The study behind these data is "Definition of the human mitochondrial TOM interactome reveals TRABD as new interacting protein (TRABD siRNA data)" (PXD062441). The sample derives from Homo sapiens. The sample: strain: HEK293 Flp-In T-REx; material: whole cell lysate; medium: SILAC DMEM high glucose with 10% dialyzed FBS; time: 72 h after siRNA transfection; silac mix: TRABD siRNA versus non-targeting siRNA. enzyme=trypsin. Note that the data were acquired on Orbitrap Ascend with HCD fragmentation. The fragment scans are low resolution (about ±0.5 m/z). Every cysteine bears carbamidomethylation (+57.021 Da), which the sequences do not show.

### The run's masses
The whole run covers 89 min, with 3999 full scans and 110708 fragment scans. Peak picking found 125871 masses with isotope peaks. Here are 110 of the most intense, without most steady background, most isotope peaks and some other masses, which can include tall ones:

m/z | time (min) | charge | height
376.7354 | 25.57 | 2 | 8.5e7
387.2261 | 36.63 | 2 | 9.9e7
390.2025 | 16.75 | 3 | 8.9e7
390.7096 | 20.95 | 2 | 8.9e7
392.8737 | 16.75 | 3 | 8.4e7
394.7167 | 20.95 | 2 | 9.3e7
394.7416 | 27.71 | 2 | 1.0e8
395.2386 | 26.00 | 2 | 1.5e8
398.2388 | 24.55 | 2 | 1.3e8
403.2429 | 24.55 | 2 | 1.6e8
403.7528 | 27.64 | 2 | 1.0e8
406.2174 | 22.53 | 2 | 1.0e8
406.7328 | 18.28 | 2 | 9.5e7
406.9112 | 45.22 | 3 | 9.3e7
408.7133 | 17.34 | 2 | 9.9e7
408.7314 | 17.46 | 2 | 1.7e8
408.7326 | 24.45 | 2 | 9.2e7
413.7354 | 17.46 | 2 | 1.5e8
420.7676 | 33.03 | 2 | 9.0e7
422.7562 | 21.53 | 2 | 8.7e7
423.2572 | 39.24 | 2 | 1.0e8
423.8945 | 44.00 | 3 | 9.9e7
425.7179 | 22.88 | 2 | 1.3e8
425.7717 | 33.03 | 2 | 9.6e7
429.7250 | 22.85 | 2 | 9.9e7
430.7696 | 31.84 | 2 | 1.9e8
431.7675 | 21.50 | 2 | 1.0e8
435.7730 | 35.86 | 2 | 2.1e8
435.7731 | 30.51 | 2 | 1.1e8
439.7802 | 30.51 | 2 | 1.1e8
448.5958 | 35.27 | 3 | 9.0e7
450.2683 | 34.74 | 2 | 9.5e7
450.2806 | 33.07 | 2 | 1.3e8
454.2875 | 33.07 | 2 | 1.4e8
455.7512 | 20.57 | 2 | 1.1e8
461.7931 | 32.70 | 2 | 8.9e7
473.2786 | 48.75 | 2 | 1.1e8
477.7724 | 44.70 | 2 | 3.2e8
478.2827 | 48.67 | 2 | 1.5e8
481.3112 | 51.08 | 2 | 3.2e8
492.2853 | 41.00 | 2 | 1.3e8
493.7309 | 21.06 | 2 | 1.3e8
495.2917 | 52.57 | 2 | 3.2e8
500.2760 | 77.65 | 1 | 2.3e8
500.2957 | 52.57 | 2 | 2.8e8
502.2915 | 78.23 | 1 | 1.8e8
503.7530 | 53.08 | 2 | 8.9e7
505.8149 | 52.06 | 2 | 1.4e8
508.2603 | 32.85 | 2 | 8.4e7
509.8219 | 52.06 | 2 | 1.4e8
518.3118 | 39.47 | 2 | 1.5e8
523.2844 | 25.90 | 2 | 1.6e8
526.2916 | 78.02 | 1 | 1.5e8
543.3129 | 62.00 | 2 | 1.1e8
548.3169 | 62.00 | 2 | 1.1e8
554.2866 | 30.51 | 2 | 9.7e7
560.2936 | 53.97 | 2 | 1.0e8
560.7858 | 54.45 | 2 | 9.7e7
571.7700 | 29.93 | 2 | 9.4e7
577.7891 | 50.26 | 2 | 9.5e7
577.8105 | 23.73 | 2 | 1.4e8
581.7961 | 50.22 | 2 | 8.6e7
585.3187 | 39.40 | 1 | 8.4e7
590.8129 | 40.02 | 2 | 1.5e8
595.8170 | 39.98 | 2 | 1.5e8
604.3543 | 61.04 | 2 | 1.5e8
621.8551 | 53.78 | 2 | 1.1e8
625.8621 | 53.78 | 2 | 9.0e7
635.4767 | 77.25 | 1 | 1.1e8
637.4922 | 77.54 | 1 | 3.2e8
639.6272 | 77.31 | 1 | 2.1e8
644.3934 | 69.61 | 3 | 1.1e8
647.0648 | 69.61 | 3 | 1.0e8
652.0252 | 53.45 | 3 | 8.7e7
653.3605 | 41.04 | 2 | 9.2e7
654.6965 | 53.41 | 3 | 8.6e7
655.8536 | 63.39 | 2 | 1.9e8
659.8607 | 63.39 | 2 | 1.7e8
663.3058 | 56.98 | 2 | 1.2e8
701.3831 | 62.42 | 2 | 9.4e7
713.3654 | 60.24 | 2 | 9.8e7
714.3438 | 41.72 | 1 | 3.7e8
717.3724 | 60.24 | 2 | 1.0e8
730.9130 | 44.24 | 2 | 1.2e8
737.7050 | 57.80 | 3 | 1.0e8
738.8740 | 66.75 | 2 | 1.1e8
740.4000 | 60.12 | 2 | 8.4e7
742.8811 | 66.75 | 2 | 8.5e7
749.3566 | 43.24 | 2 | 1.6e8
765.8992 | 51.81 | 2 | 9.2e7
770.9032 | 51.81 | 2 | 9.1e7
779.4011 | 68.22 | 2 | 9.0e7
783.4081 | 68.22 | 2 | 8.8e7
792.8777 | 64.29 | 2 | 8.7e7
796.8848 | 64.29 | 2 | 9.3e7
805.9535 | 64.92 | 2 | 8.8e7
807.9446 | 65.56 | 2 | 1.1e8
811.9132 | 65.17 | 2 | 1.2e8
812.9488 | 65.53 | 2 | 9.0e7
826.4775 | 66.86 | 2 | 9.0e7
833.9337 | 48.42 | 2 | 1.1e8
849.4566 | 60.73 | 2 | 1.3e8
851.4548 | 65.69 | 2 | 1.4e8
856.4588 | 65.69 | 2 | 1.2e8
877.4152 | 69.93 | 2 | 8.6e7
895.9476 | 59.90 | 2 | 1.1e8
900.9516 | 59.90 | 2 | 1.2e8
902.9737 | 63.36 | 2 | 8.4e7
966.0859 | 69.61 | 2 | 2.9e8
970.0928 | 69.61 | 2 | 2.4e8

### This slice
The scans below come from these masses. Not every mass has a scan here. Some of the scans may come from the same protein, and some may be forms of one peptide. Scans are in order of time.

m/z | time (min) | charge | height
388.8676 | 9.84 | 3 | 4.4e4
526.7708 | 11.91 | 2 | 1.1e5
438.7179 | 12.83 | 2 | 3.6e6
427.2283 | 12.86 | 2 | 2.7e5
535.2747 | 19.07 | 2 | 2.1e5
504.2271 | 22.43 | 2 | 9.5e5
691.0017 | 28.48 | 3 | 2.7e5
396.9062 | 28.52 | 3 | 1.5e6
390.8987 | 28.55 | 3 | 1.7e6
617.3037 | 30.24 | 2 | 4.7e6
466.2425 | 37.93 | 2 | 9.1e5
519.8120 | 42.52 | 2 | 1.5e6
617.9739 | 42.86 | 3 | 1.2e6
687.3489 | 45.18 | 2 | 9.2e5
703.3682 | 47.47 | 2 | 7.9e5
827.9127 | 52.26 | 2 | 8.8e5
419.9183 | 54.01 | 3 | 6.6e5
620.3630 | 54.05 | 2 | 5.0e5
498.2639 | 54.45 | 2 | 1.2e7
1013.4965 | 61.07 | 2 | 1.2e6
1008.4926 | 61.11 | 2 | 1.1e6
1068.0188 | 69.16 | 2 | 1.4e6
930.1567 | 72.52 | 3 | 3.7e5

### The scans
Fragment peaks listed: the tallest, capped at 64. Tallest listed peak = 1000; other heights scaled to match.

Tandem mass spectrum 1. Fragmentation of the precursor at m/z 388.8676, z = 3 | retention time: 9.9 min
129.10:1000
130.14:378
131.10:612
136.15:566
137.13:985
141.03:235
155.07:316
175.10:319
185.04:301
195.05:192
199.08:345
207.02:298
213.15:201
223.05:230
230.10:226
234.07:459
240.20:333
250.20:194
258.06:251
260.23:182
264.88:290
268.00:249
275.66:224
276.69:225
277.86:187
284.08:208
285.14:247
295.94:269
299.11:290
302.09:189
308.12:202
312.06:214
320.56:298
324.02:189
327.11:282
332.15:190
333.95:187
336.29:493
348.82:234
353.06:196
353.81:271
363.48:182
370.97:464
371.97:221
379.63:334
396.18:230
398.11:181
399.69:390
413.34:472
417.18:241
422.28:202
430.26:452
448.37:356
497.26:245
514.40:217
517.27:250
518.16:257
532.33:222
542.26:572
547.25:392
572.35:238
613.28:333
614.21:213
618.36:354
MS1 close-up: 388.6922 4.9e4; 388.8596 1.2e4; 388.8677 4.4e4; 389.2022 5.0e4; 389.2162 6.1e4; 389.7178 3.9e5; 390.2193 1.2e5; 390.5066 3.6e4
Hits:
1. K[+8.0142]EQMNEELK[+8.0142] (prob. 30%)
Source protein: Potassium voltage-gated channel subfamily B member 1 (KCNB1, Q14721), if the peptide is right
Peaks accounted for: 137.13: y1-18; 155.07: y1; 250.20: y2-18

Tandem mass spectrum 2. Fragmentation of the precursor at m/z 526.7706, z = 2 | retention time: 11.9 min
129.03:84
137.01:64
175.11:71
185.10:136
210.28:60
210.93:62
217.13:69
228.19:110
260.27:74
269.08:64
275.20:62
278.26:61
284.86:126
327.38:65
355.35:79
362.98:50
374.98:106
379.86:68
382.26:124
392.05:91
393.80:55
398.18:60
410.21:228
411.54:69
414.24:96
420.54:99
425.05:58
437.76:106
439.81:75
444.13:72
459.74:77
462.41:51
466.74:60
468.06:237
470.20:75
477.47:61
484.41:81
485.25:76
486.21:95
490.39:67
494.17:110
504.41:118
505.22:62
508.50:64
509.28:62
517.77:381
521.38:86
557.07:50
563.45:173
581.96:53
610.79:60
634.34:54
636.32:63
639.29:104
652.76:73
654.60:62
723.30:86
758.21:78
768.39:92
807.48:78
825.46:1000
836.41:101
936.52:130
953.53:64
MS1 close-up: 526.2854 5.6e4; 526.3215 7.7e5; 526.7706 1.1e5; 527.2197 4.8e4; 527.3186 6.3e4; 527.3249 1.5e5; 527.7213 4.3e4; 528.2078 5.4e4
Hits:
1. VQGETQPQR[+10.0083] (prob. 99%)
Source protein: Mediator of DNA damage checkpoint protein 1 (MDC1, Q14676)
Peaks accounted for: 185.10: y1; 228.19: b2; 410.21: y3; 414.24: b4; 517.77: p-18^2; 639.29: y5; 723.30: b7-17; 768.39: y6; 807.48: y7-18; 825.46: y7; 936.52: y8-17; 953.53: y8

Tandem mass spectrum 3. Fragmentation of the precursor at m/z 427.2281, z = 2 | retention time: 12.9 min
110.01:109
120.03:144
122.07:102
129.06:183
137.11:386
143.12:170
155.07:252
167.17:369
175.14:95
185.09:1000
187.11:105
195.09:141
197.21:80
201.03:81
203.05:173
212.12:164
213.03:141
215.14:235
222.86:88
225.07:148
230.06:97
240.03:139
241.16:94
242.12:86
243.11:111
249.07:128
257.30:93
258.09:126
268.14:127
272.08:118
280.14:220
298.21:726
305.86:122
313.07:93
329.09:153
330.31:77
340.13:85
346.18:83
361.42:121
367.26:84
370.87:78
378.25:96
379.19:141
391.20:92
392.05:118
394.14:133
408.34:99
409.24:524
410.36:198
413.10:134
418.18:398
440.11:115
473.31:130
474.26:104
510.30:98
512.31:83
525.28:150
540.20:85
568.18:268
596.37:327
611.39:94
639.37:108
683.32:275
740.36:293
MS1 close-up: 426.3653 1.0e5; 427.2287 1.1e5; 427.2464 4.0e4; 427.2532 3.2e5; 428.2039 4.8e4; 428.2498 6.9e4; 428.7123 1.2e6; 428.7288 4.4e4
Hits:
1. QEAEQLK[+8.0142] (prob. 95%)
Source protein: Guanine nucleotide-binding protein G(I)/G(S)/G(T) subunit beta-1 (GNB1, P62873) (or a close relative)
Peaks accounted for: 137.11: y1-18; 155.07: y1; 230.06: a2; 240.03: b2-18; 258.09: b2; 268.14: y2; 329.09: b3; 378.25: y3-18; 418.18: p-18^2; 440.11: b4-18; 525.28: y4; 568.18: b5-18; 596.37: y5

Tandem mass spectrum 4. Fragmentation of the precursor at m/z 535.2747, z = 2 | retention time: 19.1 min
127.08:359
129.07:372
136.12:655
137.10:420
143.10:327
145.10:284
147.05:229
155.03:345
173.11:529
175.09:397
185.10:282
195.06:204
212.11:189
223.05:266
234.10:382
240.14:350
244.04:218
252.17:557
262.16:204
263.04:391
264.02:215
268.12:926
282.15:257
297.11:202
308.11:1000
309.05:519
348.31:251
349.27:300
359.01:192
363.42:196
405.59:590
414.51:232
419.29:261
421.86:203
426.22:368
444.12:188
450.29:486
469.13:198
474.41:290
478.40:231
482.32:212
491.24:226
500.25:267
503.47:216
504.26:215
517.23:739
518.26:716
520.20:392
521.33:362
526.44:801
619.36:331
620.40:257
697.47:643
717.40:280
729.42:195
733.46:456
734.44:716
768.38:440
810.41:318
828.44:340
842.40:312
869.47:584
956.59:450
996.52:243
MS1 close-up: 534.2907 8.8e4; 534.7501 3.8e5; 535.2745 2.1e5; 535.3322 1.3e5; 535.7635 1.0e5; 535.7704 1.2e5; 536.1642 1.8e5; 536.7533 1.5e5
Hits:
1. LSTASCPTPK[+8.0142] (prob. 99%)
Source protein: Gephyrin (GPHN, Q9NQX3)
Peaks accounted for: 155.03: y1; 173.11: a2; 252.17: y2; 349.27: y6^2; 450.29: y4; 526.44: p-18^2; 697.47: y6; 717.40: b7; 768.38: y7; 869.47: y8; 956.59: y9

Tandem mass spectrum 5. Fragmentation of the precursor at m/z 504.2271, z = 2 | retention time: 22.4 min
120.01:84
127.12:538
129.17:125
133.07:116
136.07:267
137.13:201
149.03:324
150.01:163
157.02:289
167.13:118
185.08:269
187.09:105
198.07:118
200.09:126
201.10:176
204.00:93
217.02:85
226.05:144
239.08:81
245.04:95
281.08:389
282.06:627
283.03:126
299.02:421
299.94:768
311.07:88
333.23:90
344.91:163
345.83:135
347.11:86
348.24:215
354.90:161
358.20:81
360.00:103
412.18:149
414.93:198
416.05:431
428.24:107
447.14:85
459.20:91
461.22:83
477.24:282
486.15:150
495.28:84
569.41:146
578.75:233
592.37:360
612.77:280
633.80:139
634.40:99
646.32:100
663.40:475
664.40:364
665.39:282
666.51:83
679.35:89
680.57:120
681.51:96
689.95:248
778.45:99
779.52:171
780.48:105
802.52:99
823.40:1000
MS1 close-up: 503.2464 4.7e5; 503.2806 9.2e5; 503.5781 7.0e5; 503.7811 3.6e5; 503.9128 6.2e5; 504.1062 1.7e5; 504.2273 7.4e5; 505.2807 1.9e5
Hits:
1. ALCADEYR[+10.0083] (prob. 99%)
Source protein: Insulin receptor substrate 4 (IRS4, O14654)
Peaks accounted for: 136.07: immonium Y; 167.13: b2-18 or y1-18; 185.08: y1 or b2; 348.24: y2; 416.05: b4; 477.24: y3; 495.28: p-18^2; 592.37: y4; 663.40: y5; 823.40: y6

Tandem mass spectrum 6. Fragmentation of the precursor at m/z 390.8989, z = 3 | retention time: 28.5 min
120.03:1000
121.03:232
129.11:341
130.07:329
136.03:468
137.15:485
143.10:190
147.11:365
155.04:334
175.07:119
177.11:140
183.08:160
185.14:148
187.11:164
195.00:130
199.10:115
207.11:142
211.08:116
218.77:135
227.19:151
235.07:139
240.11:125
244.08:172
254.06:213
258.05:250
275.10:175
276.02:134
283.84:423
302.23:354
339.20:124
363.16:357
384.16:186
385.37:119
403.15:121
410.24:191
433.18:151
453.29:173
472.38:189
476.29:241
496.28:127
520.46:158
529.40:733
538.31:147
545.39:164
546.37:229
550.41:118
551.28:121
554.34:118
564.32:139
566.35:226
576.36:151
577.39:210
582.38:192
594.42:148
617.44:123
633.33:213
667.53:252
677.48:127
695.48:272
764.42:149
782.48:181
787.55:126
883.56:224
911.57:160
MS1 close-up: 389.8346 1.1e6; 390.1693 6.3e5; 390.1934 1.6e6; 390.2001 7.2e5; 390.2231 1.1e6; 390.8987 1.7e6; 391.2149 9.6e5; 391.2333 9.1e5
Hits:
1. LNRPLTLSEK (prob. 99%)
Source protein: Aconitate hydratase, mitochondrial (ACO2, Q99798)
Peaks accounted for: 129.11: y1-18; 147.11: y1; 211.08: b2-17; 363.16: y3; 384.16: b3; 453.29: a4; 472.38: y8^2; 476.29: y4; 529.40: y9^2; 576.36: b5-18; 577.39: y5 or b5-17; 594.42: b5; 695.48: b6; 787.55: y7

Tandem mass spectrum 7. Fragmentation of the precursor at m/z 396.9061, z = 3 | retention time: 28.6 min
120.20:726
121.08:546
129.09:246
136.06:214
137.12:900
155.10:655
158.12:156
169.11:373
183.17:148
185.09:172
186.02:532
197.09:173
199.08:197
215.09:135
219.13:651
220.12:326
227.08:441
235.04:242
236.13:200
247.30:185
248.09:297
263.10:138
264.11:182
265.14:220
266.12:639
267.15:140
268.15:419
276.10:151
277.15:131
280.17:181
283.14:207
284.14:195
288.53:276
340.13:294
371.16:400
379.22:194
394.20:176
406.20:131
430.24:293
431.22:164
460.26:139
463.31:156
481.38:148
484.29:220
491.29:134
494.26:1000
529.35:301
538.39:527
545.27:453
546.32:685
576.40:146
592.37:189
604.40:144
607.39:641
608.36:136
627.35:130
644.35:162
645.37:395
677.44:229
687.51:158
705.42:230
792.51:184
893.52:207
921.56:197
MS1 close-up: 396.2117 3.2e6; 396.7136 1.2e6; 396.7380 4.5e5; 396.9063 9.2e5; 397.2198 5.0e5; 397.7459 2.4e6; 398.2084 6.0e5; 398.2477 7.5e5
Hits:
1. LNR[+10.0083]PLTLSEK[+8.0142] (prob. 99%)
Source protein: Aconitate hydratase, mitochondrial (ACO2, Q99798)
Peaks accounted for: 137.12: y1-18; 155.10: y1; 371.16: y3; 394.20: b3; 481.38: y8^2; 484.29: y4; 491.29: b4; 538.39: y9^2; 604.40: b5; 705.42: b6

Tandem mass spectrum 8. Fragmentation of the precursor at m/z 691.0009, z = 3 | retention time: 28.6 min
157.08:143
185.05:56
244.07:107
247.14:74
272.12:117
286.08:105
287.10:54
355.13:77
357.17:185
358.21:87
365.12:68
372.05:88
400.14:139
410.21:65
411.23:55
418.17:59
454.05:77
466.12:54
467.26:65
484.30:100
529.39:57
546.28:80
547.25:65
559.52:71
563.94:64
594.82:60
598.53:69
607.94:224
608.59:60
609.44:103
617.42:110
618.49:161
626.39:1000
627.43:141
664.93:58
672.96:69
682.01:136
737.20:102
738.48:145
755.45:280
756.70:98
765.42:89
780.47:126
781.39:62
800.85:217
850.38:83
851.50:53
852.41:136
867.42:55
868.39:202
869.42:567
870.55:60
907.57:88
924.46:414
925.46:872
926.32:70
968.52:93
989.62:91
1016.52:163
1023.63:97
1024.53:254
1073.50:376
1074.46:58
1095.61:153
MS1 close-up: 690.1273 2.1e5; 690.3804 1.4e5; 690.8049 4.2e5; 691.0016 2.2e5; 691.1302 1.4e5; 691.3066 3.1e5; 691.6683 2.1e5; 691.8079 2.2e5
Hits:
1. GAQDVAGGSNPGAHNPSANLAR[+10.0083] (prob. 99%)
Source protein: Insulin receptor substrate 4 (IRS4, O14654)
Peaks accounted for: 355.13: b4-17; 372.05: b4; 559.52: y11^2; 607.94: y12^2; 664.93: y13^2; 737.20: y15^2; 738.48: y7; 765.42: y16^2; 800.85: y17^2; 850.38: y18^2; 852.41: y8; 989.62: y9

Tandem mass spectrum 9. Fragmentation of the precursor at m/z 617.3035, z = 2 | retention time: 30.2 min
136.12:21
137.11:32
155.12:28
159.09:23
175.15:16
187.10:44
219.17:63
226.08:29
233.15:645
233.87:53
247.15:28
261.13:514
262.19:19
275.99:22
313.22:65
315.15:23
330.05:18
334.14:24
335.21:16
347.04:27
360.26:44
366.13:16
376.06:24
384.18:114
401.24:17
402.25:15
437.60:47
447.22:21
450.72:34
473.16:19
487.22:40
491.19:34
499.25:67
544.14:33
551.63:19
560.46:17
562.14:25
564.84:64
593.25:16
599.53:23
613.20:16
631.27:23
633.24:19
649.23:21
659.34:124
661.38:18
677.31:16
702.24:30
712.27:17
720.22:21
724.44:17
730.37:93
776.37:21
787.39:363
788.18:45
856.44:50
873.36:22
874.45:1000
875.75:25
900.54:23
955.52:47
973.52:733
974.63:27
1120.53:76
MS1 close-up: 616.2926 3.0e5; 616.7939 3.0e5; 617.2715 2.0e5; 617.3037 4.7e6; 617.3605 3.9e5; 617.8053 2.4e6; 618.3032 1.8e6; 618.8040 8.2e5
Hits:
1. LFVSGACDASAK[+8.0142] (prob. 99%)
Source protein: Guanine nucleotide-binding protein G(I)/G(S)/G(T) subunit beta-1 (GNB1, P62873)
Peaks accounted for: 137.11: y1-18; 155.12: y1; 226.08: y2; 233.15: a2; 261.13: b2; 313.22: y3; 360.26: b3; 384.18: y4; 447.22: b4; 499.25: y5; 659.34: y6; 730.37: y7; 787.39: y8; 856.44: y9-18; 874.45: y9; 955.52: y10-18; 973.52: y10; 974.63: y10 iso1; 1120.53: y11

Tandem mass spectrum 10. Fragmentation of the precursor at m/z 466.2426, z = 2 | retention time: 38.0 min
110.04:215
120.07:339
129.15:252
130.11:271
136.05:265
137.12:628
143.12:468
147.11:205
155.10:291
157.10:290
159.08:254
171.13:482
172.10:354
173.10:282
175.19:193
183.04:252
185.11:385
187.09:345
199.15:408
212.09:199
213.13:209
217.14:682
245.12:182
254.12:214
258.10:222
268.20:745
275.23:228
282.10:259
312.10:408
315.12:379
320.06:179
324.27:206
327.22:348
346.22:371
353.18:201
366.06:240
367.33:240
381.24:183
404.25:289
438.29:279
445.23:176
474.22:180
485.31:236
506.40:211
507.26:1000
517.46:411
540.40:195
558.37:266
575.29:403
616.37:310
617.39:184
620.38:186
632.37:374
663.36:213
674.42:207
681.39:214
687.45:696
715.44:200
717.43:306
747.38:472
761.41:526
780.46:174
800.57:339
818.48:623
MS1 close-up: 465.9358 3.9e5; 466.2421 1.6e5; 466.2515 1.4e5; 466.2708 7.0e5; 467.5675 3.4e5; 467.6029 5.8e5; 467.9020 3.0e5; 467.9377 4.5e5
Hits:
1. IADFGLCK[+8.0142] (prob. 99%)
Source protein: Serine/threonine-protein kinase N2 (PKN2, Q16513) (or a close relative)
Peaks accounted for: 120.07: immonium F; 137.12: y1-18; 155.10: y1; 157.10: a2; 185.11: b2; 282.10: b3-18; 315.12: y2; 485.31: y4; 632.37: y5; 747.38: y6; 818.48: y7

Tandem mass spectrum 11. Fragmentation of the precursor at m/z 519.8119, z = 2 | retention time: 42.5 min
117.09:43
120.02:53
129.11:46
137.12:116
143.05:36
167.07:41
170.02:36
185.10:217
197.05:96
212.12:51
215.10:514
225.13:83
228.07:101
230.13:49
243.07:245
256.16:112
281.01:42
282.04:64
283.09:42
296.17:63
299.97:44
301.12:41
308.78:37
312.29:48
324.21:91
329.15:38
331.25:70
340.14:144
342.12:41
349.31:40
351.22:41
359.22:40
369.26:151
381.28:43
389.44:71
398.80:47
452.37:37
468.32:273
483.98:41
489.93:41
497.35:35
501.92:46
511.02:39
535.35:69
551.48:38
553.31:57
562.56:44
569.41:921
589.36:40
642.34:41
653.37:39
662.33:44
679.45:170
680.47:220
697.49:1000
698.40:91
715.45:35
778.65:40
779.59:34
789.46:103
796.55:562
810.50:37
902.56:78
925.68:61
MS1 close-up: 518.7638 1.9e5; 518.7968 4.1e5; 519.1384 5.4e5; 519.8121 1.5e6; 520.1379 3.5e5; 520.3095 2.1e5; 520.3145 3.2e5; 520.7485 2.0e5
Hits:
1. ELVQTVLAR[+10.0083] (prob. 99%)
Source protein: AP-1 complex subunit sigma-2 (AP1S2, P56377)
Peaks accounted for: 185.10: y1; 215.10: a2; 225.13: b2-18; 243.07: b2; 256.16: y2; 324.21: b3-18; 342.12: b3; 351.22: y3-18; 369.26: y3; 398.80: y7^2; 468.32: y4; 553.31: b5-18; 569.41: y5; 642.34: a6; 653.37: b6-17; 679.45: y6-18; 680.47: y6-17; 697.49: y6; 698.40: y6 iso1; 796.55: y7

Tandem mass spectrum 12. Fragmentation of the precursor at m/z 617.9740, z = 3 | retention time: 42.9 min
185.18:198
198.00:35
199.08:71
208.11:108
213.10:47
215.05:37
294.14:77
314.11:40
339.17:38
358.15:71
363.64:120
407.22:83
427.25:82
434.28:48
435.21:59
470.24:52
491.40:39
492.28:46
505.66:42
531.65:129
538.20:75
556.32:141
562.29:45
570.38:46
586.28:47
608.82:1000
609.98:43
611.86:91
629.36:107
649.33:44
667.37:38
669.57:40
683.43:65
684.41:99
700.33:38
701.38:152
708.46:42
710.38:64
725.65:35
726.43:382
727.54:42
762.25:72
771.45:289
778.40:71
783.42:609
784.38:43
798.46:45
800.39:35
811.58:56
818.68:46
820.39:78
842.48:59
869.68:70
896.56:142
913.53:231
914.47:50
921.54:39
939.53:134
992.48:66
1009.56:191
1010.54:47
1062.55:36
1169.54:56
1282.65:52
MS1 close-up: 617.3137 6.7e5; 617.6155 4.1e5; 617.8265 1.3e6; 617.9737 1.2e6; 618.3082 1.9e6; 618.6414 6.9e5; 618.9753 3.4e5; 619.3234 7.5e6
Hits:
1. IVYGHLDDPASQEIER[+10.0083] (prob. 99%)
Source protein: Aconitate hydratase, mitochondrial (ACO2, Q99798)
Peaks accounted for: 185.18: y1; 213.10: b2; 427.25: y3; 470.24: y8^2; 556.32: y4; 570.38: b5; 667.37: y5-17; 683.43: b6; 684.41: y5; 701.38: y12-18^2; 710.38: y12^2; 771.45: y6; 798.46: b7; 820.39: y14^2; 842.48: y7; 913.53: b8; 914.47: b8 iso1; 921.54: y8-18; 939.53: y8; 992.48: b9-18; 1169.54: y10; 1282.65: y11

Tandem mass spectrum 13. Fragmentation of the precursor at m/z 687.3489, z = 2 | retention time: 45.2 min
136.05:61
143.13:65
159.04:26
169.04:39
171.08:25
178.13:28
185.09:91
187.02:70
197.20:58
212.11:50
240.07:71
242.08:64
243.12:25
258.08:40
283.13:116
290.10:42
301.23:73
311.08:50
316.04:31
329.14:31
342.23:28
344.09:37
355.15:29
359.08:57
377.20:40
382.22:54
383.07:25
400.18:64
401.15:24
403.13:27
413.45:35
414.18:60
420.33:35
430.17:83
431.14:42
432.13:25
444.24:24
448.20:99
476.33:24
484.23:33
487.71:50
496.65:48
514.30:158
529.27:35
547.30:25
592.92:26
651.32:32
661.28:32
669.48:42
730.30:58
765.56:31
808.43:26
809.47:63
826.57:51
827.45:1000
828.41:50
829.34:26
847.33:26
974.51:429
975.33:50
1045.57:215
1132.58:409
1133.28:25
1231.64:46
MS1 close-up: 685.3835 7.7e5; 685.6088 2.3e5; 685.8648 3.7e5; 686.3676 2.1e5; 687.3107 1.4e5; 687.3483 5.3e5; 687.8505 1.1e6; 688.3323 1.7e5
Hits:
1. AAVSAFPTDSLER[+10.0083] (prob. 99%)
Source protein: Insulin receptor substrate 4 (IRS4, O14654)
Peaks accounted for: 143.13: b2; 185.09: y1; 242.08: b3; 301.23: a4; 329.14: b4; 382.22: b5-18; 400.18: b5; 401.15: b5 iso1; 514.30: y4; 529.27: b6-18; 547.30: b6; 730.30: y6; 809.47: y7-18; 827.45: y7; 828.41: y7 iso1; 974.51: y8; 975.33: y8 iso1; 1045.57: y9; 1132.58: y10; 1231.64: y11

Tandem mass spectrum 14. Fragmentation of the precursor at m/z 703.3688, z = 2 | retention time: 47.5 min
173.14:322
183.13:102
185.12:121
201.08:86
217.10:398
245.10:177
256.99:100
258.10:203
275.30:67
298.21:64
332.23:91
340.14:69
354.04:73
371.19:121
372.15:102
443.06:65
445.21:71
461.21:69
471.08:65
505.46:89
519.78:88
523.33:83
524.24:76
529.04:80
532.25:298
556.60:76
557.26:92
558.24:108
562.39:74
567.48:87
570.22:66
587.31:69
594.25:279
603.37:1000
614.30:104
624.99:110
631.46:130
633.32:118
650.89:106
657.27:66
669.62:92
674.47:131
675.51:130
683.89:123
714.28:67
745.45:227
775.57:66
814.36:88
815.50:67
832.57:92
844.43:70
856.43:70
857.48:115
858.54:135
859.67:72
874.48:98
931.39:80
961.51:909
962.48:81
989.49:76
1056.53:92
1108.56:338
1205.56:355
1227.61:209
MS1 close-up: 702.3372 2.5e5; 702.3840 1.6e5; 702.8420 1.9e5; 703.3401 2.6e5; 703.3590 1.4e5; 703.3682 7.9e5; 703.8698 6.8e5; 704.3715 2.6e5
Hits:
1. SLPFSENVSAVQK (prob. 99%)
Source protein: Serine/threonine-protein kinase N2 (PKN2, Q16513)
Peaks accounted for: 173.14: a2; 183.13: b2-18; 201.08: b2; 258.10: y2-17; 275.30: y2; 298.21: b3; 532.25: b5 or y5; 603.37: y11^2; 631.46: y6; 633.32: a6; 650.89: y12-18^2; 745.45: y7; 857.48: y8-17 or b8-17; 874.48: y8 or b8; 961.51: y9; 962.48: y9 iso1; 1108.56: y10; 1205.56: y11

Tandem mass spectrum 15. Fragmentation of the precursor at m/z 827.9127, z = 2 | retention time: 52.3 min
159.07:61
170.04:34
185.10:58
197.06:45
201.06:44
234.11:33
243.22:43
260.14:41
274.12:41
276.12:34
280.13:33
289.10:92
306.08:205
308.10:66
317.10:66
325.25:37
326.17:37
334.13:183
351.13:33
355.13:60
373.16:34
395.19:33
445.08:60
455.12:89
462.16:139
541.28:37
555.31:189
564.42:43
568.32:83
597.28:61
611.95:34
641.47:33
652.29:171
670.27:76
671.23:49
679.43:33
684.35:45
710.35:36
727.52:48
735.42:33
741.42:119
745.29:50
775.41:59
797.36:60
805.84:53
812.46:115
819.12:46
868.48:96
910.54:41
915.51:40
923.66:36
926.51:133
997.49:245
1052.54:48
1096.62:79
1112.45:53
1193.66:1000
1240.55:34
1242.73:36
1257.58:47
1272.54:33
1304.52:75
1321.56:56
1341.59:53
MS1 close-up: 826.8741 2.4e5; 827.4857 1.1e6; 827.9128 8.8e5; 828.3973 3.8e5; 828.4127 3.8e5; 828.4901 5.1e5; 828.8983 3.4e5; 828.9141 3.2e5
Hits:
1. WFQPVANAADAEAVR[+10.0083] (prob. 99%)
Source protein: Insulin receptor substrate 4 (IRS4, O14654)
Peaks accounted for: 185.10: y1; 306.08: a2; 334.13: b2; 355.13: y3; 445.08: b3-17; 455.12: y9-18^2 or y9-17^2; 462.16: b3; 541.28: b4-18; 555.31: y5; 597.28: y12^2; 641.47: b5-17; 652.29: y6-18 or y13-18^2; 670.27: y6; 741.42: y7; 812.46: y8; 926.51: y9; 997.49: y10; 1096.62: y11; 1193.66: y12; 1321.56: y13

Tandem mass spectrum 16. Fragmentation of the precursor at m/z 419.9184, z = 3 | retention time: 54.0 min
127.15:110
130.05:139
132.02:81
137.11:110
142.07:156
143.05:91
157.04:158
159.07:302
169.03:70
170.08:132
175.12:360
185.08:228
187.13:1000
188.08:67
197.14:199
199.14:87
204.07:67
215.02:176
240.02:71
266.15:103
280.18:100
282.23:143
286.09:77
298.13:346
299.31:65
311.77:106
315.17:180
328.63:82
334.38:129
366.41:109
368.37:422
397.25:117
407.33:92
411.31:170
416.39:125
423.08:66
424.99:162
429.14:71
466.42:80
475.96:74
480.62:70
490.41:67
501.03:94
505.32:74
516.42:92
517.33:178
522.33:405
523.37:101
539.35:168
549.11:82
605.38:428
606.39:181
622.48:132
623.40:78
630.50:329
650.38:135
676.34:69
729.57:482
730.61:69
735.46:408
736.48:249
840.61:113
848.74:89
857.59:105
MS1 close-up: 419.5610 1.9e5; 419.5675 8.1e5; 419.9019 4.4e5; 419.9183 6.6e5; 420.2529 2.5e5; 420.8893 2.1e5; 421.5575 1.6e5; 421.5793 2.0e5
Hits:
1. DVWQVIVK[+8.0142]PR[+10.0083] (prob. 99%)
Source protein: Insulin receptor substrate 4 (IRS4, O14654)
Peaks accounted for: 159.07: immonium W; 185.08: y1; 187.13: a2; 197.14: b2-18; 215.02: b2; 282.23: y2; 517.33: y4; 522.33: y8^2; 630.50: y5; 729.57: y6; 730.61: y6 iso1; 840.61: b7 or y7-17; 857.59: y7

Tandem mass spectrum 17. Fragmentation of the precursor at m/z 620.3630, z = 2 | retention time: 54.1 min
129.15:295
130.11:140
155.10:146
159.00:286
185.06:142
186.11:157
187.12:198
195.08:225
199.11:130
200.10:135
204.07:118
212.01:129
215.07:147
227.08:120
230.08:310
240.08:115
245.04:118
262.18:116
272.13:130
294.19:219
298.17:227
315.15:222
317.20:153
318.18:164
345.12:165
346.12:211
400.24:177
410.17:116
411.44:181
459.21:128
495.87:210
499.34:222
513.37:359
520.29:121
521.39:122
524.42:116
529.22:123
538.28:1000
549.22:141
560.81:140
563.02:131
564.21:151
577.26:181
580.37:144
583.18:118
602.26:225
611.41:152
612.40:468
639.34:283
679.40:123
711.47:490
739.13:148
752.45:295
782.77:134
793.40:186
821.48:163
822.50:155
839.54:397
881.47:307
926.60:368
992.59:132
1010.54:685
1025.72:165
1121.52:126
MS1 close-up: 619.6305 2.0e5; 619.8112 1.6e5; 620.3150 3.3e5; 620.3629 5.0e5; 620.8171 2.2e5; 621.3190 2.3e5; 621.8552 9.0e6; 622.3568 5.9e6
Compared with scan 16, this peptide measures about 18.02 Da lighter. Recurring here: scan 16's b2. Moved by the same mass, divided by the ion's charge: that scan's y4 to 499.34, y5 to 612.40, y6 to 711.47, y7 to 839.54, y8^2 to 513.37.
Hits:
1. DVWQVIVKPR (prob. 99%)
Source protein: Insulin receptor substrate 4 (IRS4, O14654)
Peaks accounted for: 159.00: immonium W; 187.12: a2; 215.07: b2; 272.13: y2; 400.24: y3; 499.34: y4; 513.37: y8^2; 529.22: b4; 563.02: y9^2; 612.40: y5; 711.47: y6; 839.54: y7; 1025.72: y8

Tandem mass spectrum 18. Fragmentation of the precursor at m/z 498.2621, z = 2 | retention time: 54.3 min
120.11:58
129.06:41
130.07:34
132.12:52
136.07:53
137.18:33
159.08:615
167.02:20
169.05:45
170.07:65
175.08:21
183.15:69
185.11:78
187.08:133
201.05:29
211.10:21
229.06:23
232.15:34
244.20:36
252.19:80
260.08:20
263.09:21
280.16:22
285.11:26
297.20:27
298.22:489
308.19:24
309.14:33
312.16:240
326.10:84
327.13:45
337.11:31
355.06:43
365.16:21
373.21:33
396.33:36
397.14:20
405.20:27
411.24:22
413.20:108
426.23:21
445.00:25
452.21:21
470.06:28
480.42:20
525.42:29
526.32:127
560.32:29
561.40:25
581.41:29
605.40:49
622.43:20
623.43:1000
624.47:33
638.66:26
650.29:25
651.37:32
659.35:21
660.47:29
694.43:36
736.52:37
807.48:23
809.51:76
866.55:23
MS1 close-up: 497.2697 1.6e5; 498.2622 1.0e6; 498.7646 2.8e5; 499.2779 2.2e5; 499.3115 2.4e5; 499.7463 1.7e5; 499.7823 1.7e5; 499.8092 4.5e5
Hits:
1. EGWPLDIR[+10.0083] (prob. 99%)
Source protein: Aconitate hydratase, mitochondrial (ACO2, Q99798)
Peaks accounted for: 169.05: b2-18; 185.11: y1; 187.08: b2; 298.22: y2; 312.16: y5^2; 355.06: b3-18; 373.21: b3; 413.20: y3; 452.21: b4-18; 526.32: y4; 605.40: y5-18; 623.43: y5; 624.47: y5 iso1; 809.51: y6; 866.55: y7

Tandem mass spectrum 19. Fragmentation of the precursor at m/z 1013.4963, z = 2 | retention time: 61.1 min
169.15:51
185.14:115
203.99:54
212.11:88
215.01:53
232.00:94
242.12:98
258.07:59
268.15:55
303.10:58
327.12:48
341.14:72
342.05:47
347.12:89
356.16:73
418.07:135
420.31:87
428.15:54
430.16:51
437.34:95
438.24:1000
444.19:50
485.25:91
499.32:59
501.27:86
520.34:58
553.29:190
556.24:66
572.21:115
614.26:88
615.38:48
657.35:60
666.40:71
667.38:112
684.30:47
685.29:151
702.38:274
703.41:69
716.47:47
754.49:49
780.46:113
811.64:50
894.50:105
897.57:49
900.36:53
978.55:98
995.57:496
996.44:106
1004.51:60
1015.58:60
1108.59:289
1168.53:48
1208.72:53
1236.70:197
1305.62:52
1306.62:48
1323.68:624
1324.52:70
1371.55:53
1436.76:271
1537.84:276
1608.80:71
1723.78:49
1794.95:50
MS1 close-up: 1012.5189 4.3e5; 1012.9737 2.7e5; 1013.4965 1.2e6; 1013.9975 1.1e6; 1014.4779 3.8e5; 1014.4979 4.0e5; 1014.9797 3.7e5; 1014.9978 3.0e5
Hits:
1. ACADATLSQITNNIDPVGR[+10.0083] (prob. 99%)
Source protein: Guanine nucleotide-binding protein G(I)/G(S)/G(T) subunit beta-1 (GNB1, P62873)
Peaks accounted for: 185.14: y1; 203.99: a2; 215.01: b2-17; 232.00: b2; 242.12: y2; 303.10: b3; 341.14: y3; 418.07: b4; 420.31: y4-18; 438.24: y4; 553.29: y5; 572.21: b6-18; 666.40: y6; 685.29: b7-18; 780.46: y7; 894.50: y8; 900.36: b9-18; 995.57: y9; 996.44: y9 iso1; 1004.51: p-18^2; 1108.59: y10; 1236.70: y11; 1305.62: y12-18; 1323.68: y12; 1324.52: y12 iso1; 1436.76: y13; 1537.84: y14; 1608.80: y15; 1723.78: y16; 1794.95: y17

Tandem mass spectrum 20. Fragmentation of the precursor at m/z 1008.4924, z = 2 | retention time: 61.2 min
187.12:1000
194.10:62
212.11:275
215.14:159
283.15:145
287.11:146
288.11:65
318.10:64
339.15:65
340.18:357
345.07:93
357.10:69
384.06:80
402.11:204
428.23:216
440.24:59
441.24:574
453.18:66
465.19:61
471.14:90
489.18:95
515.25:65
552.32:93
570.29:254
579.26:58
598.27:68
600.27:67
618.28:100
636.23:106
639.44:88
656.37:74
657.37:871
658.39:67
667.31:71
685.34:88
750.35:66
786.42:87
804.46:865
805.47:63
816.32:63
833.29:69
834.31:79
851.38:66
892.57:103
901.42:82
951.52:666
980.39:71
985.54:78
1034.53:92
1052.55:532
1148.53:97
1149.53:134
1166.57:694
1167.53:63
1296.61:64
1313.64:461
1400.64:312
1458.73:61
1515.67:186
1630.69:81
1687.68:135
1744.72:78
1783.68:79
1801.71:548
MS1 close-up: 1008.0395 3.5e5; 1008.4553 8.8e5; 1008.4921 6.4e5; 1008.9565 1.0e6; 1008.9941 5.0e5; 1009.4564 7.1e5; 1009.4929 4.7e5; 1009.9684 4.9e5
Against scan 19, the neutral mass is about 10.01 Da lighter. Shifted by that mass: that scan's y4 to 428.23, y6 to 656.37, y9 to 985.54, y12 to 1313.64.
Hits:
1. ACADATLSQITNNIDPVGR (prob. 90%)
Source protein: Guanine nucleotide-binding protein G(I)/G(S)/G(T) subunit beta-1 (GNB1, P62873)
Peaks accounted for: 215.14: y2-17; 428.23: y4; 471.14: b5-18; 489.18: b5; 639.44: y6-17; 656.37: y6; 657.37: y12^2; 685.34: b7-18; 901.42: b9-17; 985.54: y9; 1296.61: y12-17; 1313.64: y12

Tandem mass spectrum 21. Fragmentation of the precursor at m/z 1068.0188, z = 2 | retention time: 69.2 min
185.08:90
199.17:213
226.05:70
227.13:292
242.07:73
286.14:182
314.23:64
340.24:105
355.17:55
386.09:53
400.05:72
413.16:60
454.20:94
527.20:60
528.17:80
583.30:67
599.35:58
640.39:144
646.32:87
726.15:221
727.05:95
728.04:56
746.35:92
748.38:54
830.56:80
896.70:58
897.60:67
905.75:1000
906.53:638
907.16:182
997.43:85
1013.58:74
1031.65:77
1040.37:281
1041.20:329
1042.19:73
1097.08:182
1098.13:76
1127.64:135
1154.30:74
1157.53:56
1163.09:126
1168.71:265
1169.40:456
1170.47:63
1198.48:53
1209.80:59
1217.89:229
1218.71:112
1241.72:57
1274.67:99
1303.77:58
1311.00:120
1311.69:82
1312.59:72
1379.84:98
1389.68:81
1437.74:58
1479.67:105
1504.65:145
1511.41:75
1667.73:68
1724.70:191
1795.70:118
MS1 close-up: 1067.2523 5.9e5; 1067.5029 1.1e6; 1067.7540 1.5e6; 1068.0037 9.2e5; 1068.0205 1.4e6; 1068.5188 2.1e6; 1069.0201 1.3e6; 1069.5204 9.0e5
Hits:
1. LLLAGYDDFNCNVWDALK[+8.0142] (prob. 99%)
Source protein: Guanine nucleotide-binding protein G(I)/G(S)/G(T) subunit beta-1 (GNB1, P62873)
Peaks accounted for: 199.17: a2; 227.13: b2; 340.24: b3; 454.20: y4; 640.39: y5; 746.35: b7; 1013.58: y8; 1127.64: y9; 1274.67: y10; 1389.68: y11; 1504.65: y12; 1667.73: y13; 1724.70: y14; 1795.70: y15

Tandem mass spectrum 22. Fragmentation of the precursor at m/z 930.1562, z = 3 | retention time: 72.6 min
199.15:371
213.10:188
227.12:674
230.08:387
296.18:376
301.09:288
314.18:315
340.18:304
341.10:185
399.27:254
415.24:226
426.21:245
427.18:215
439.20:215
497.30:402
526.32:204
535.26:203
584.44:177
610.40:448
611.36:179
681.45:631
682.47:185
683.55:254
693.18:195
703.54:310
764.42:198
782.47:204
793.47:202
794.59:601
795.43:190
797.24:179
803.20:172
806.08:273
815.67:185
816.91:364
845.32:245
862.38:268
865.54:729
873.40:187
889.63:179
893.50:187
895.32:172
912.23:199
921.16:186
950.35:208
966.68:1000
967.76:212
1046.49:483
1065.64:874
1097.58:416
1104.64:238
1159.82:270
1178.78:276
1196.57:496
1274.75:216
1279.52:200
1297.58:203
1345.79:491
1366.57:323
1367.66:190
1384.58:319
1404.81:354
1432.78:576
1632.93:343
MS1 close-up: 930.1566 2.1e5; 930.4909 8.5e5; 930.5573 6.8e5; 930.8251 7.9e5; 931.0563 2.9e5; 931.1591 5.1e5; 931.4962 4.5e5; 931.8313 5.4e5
Hits:
1. NDANPETHAFVTSPEIVTALAIAGTLK[+8.0142] (prob. 99%)
Source protein: Aconitate hydratase, mitochondrial (ACO2, Q99798)
Peaks accounted for: 213.10: b2-17; 230.08: b2; 301.09: b3; 415.24: b4; 426.21: y4; 497.30: y5; 610.40: y6; 611.36: y6 iso1; 681.45: y7; 682.47: y7 iso1; 693.18: b13^2; 794.59: y8; 795.43: y8 iso1; 806.08: b15^2; 862.38: b16^2 or b8-17; 865.54: y9; 912.23: b17^2; 950.35: b9; 966.68: y10; 967.76: y10 iso1; 1065.64: y11; 1097.58: b10; 1178.78: y12; 1196.57: b11; 1279.52: b12-18; 1297.58: b12; 1366.57: b13-18; 1367.66: b13-18 iso1; 1384.58: b13; 1404.81: y14

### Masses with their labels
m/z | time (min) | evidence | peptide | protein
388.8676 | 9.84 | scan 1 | K[+8.0142]EQMNEELK[+8.0142] (only a guess) | KCNB1, if the peptide is right
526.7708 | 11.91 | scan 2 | VQGETQPQR[+10.0083] | MDC1
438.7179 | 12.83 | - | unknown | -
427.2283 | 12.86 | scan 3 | QEAEQLK[+8.0142] | GNB1 (or a close relative)
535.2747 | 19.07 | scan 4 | LSTASCPTPK[+8.0142] | GPHN
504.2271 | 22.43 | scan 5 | ALCADEYR[+10.0083] | IRS4
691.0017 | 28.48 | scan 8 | GAQDVAGGSNPGAHNPSANLAR[+10.0083] | IRS4
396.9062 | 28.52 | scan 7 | LNR[+10.0083]PLTLSEK[+8.0142] | ACO2
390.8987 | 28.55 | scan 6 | LNRPLTLSEK | ACO2
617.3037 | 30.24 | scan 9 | LFVSGACDASAK[+8.0142] | GNB1
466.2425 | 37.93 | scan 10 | IADFGLCK[+8.0142] | PKN2 (or a close relative)
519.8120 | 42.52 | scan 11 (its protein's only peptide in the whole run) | ELVQTVLAR[+10.0083] | AP1S2 (rests on one peptide)
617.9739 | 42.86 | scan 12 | IVYGHLDDPASQEIER[+10.0083] | ACO2
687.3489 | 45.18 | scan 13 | AAVSAFPTDSLER[+10.0083] | IRS4
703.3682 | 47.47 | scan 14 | SLPFSENVSAVQK | PKN2
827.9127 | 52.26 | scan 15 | WFQPVANAADAEAVR[+10.0083] | IRS4
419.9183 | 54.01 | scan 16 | DVWQVIVK[+8.0142]PR[+10.0083] | IRS4
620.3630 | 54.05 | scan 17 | DVWQVIVKPR | IRS4
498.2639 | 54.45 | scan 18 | EGWPLDIR[+10.0083] | ACO2
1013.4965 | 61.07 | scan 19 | ACADATLSQITNNIDPVGR[+10.0083] | GNB1
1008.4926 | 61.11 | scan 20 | ACADATLSQITNNIDPVGR | GNB1
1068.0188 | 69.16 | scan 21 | LLLAGYDDFNCNVWDALK[+8.0142] | GNB1
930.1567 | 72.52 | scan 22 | NDANPETHAFVTSPEIVTALAIAGTLK[+8.0142] | ACO2

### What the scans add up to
- Scans 3, 9, 19, 20 and 21: 4 peptides of Guanine nucleotide-binding protein G(I)/G(S)/G(T) subunit beta-1 (GNB1, P62873). These scans cover residues 9-15, 24-42, 198-209 and 284-301 of its 340 residues. 1 of the peptides could also come from a close relative.
- Scans 5, 8, 13, 15, 16 and 17: 5 peptides of Insulin receptor substrate 4 (IRS4, O14654). These scans cover residues 233-242, 330-337, 1098-1110 and 1162-1198 of its 1257 residues.
- Scans 6, 7, 12, 18 and 22: 4 peptides of Aconitate hydratase, mitochondrial (ACO2, Q99798). These scans cover residues 59-84, 371-378 and 480-506 of its 780 residues.
- Scans 10 and 14: 2 peptides of Serine/threonine-protein kinase N2 (PKN2, Q16513). These scans cover residues 21-33 and 798-805 of its 984 residues. 1 of the peptides could also come from a close relative.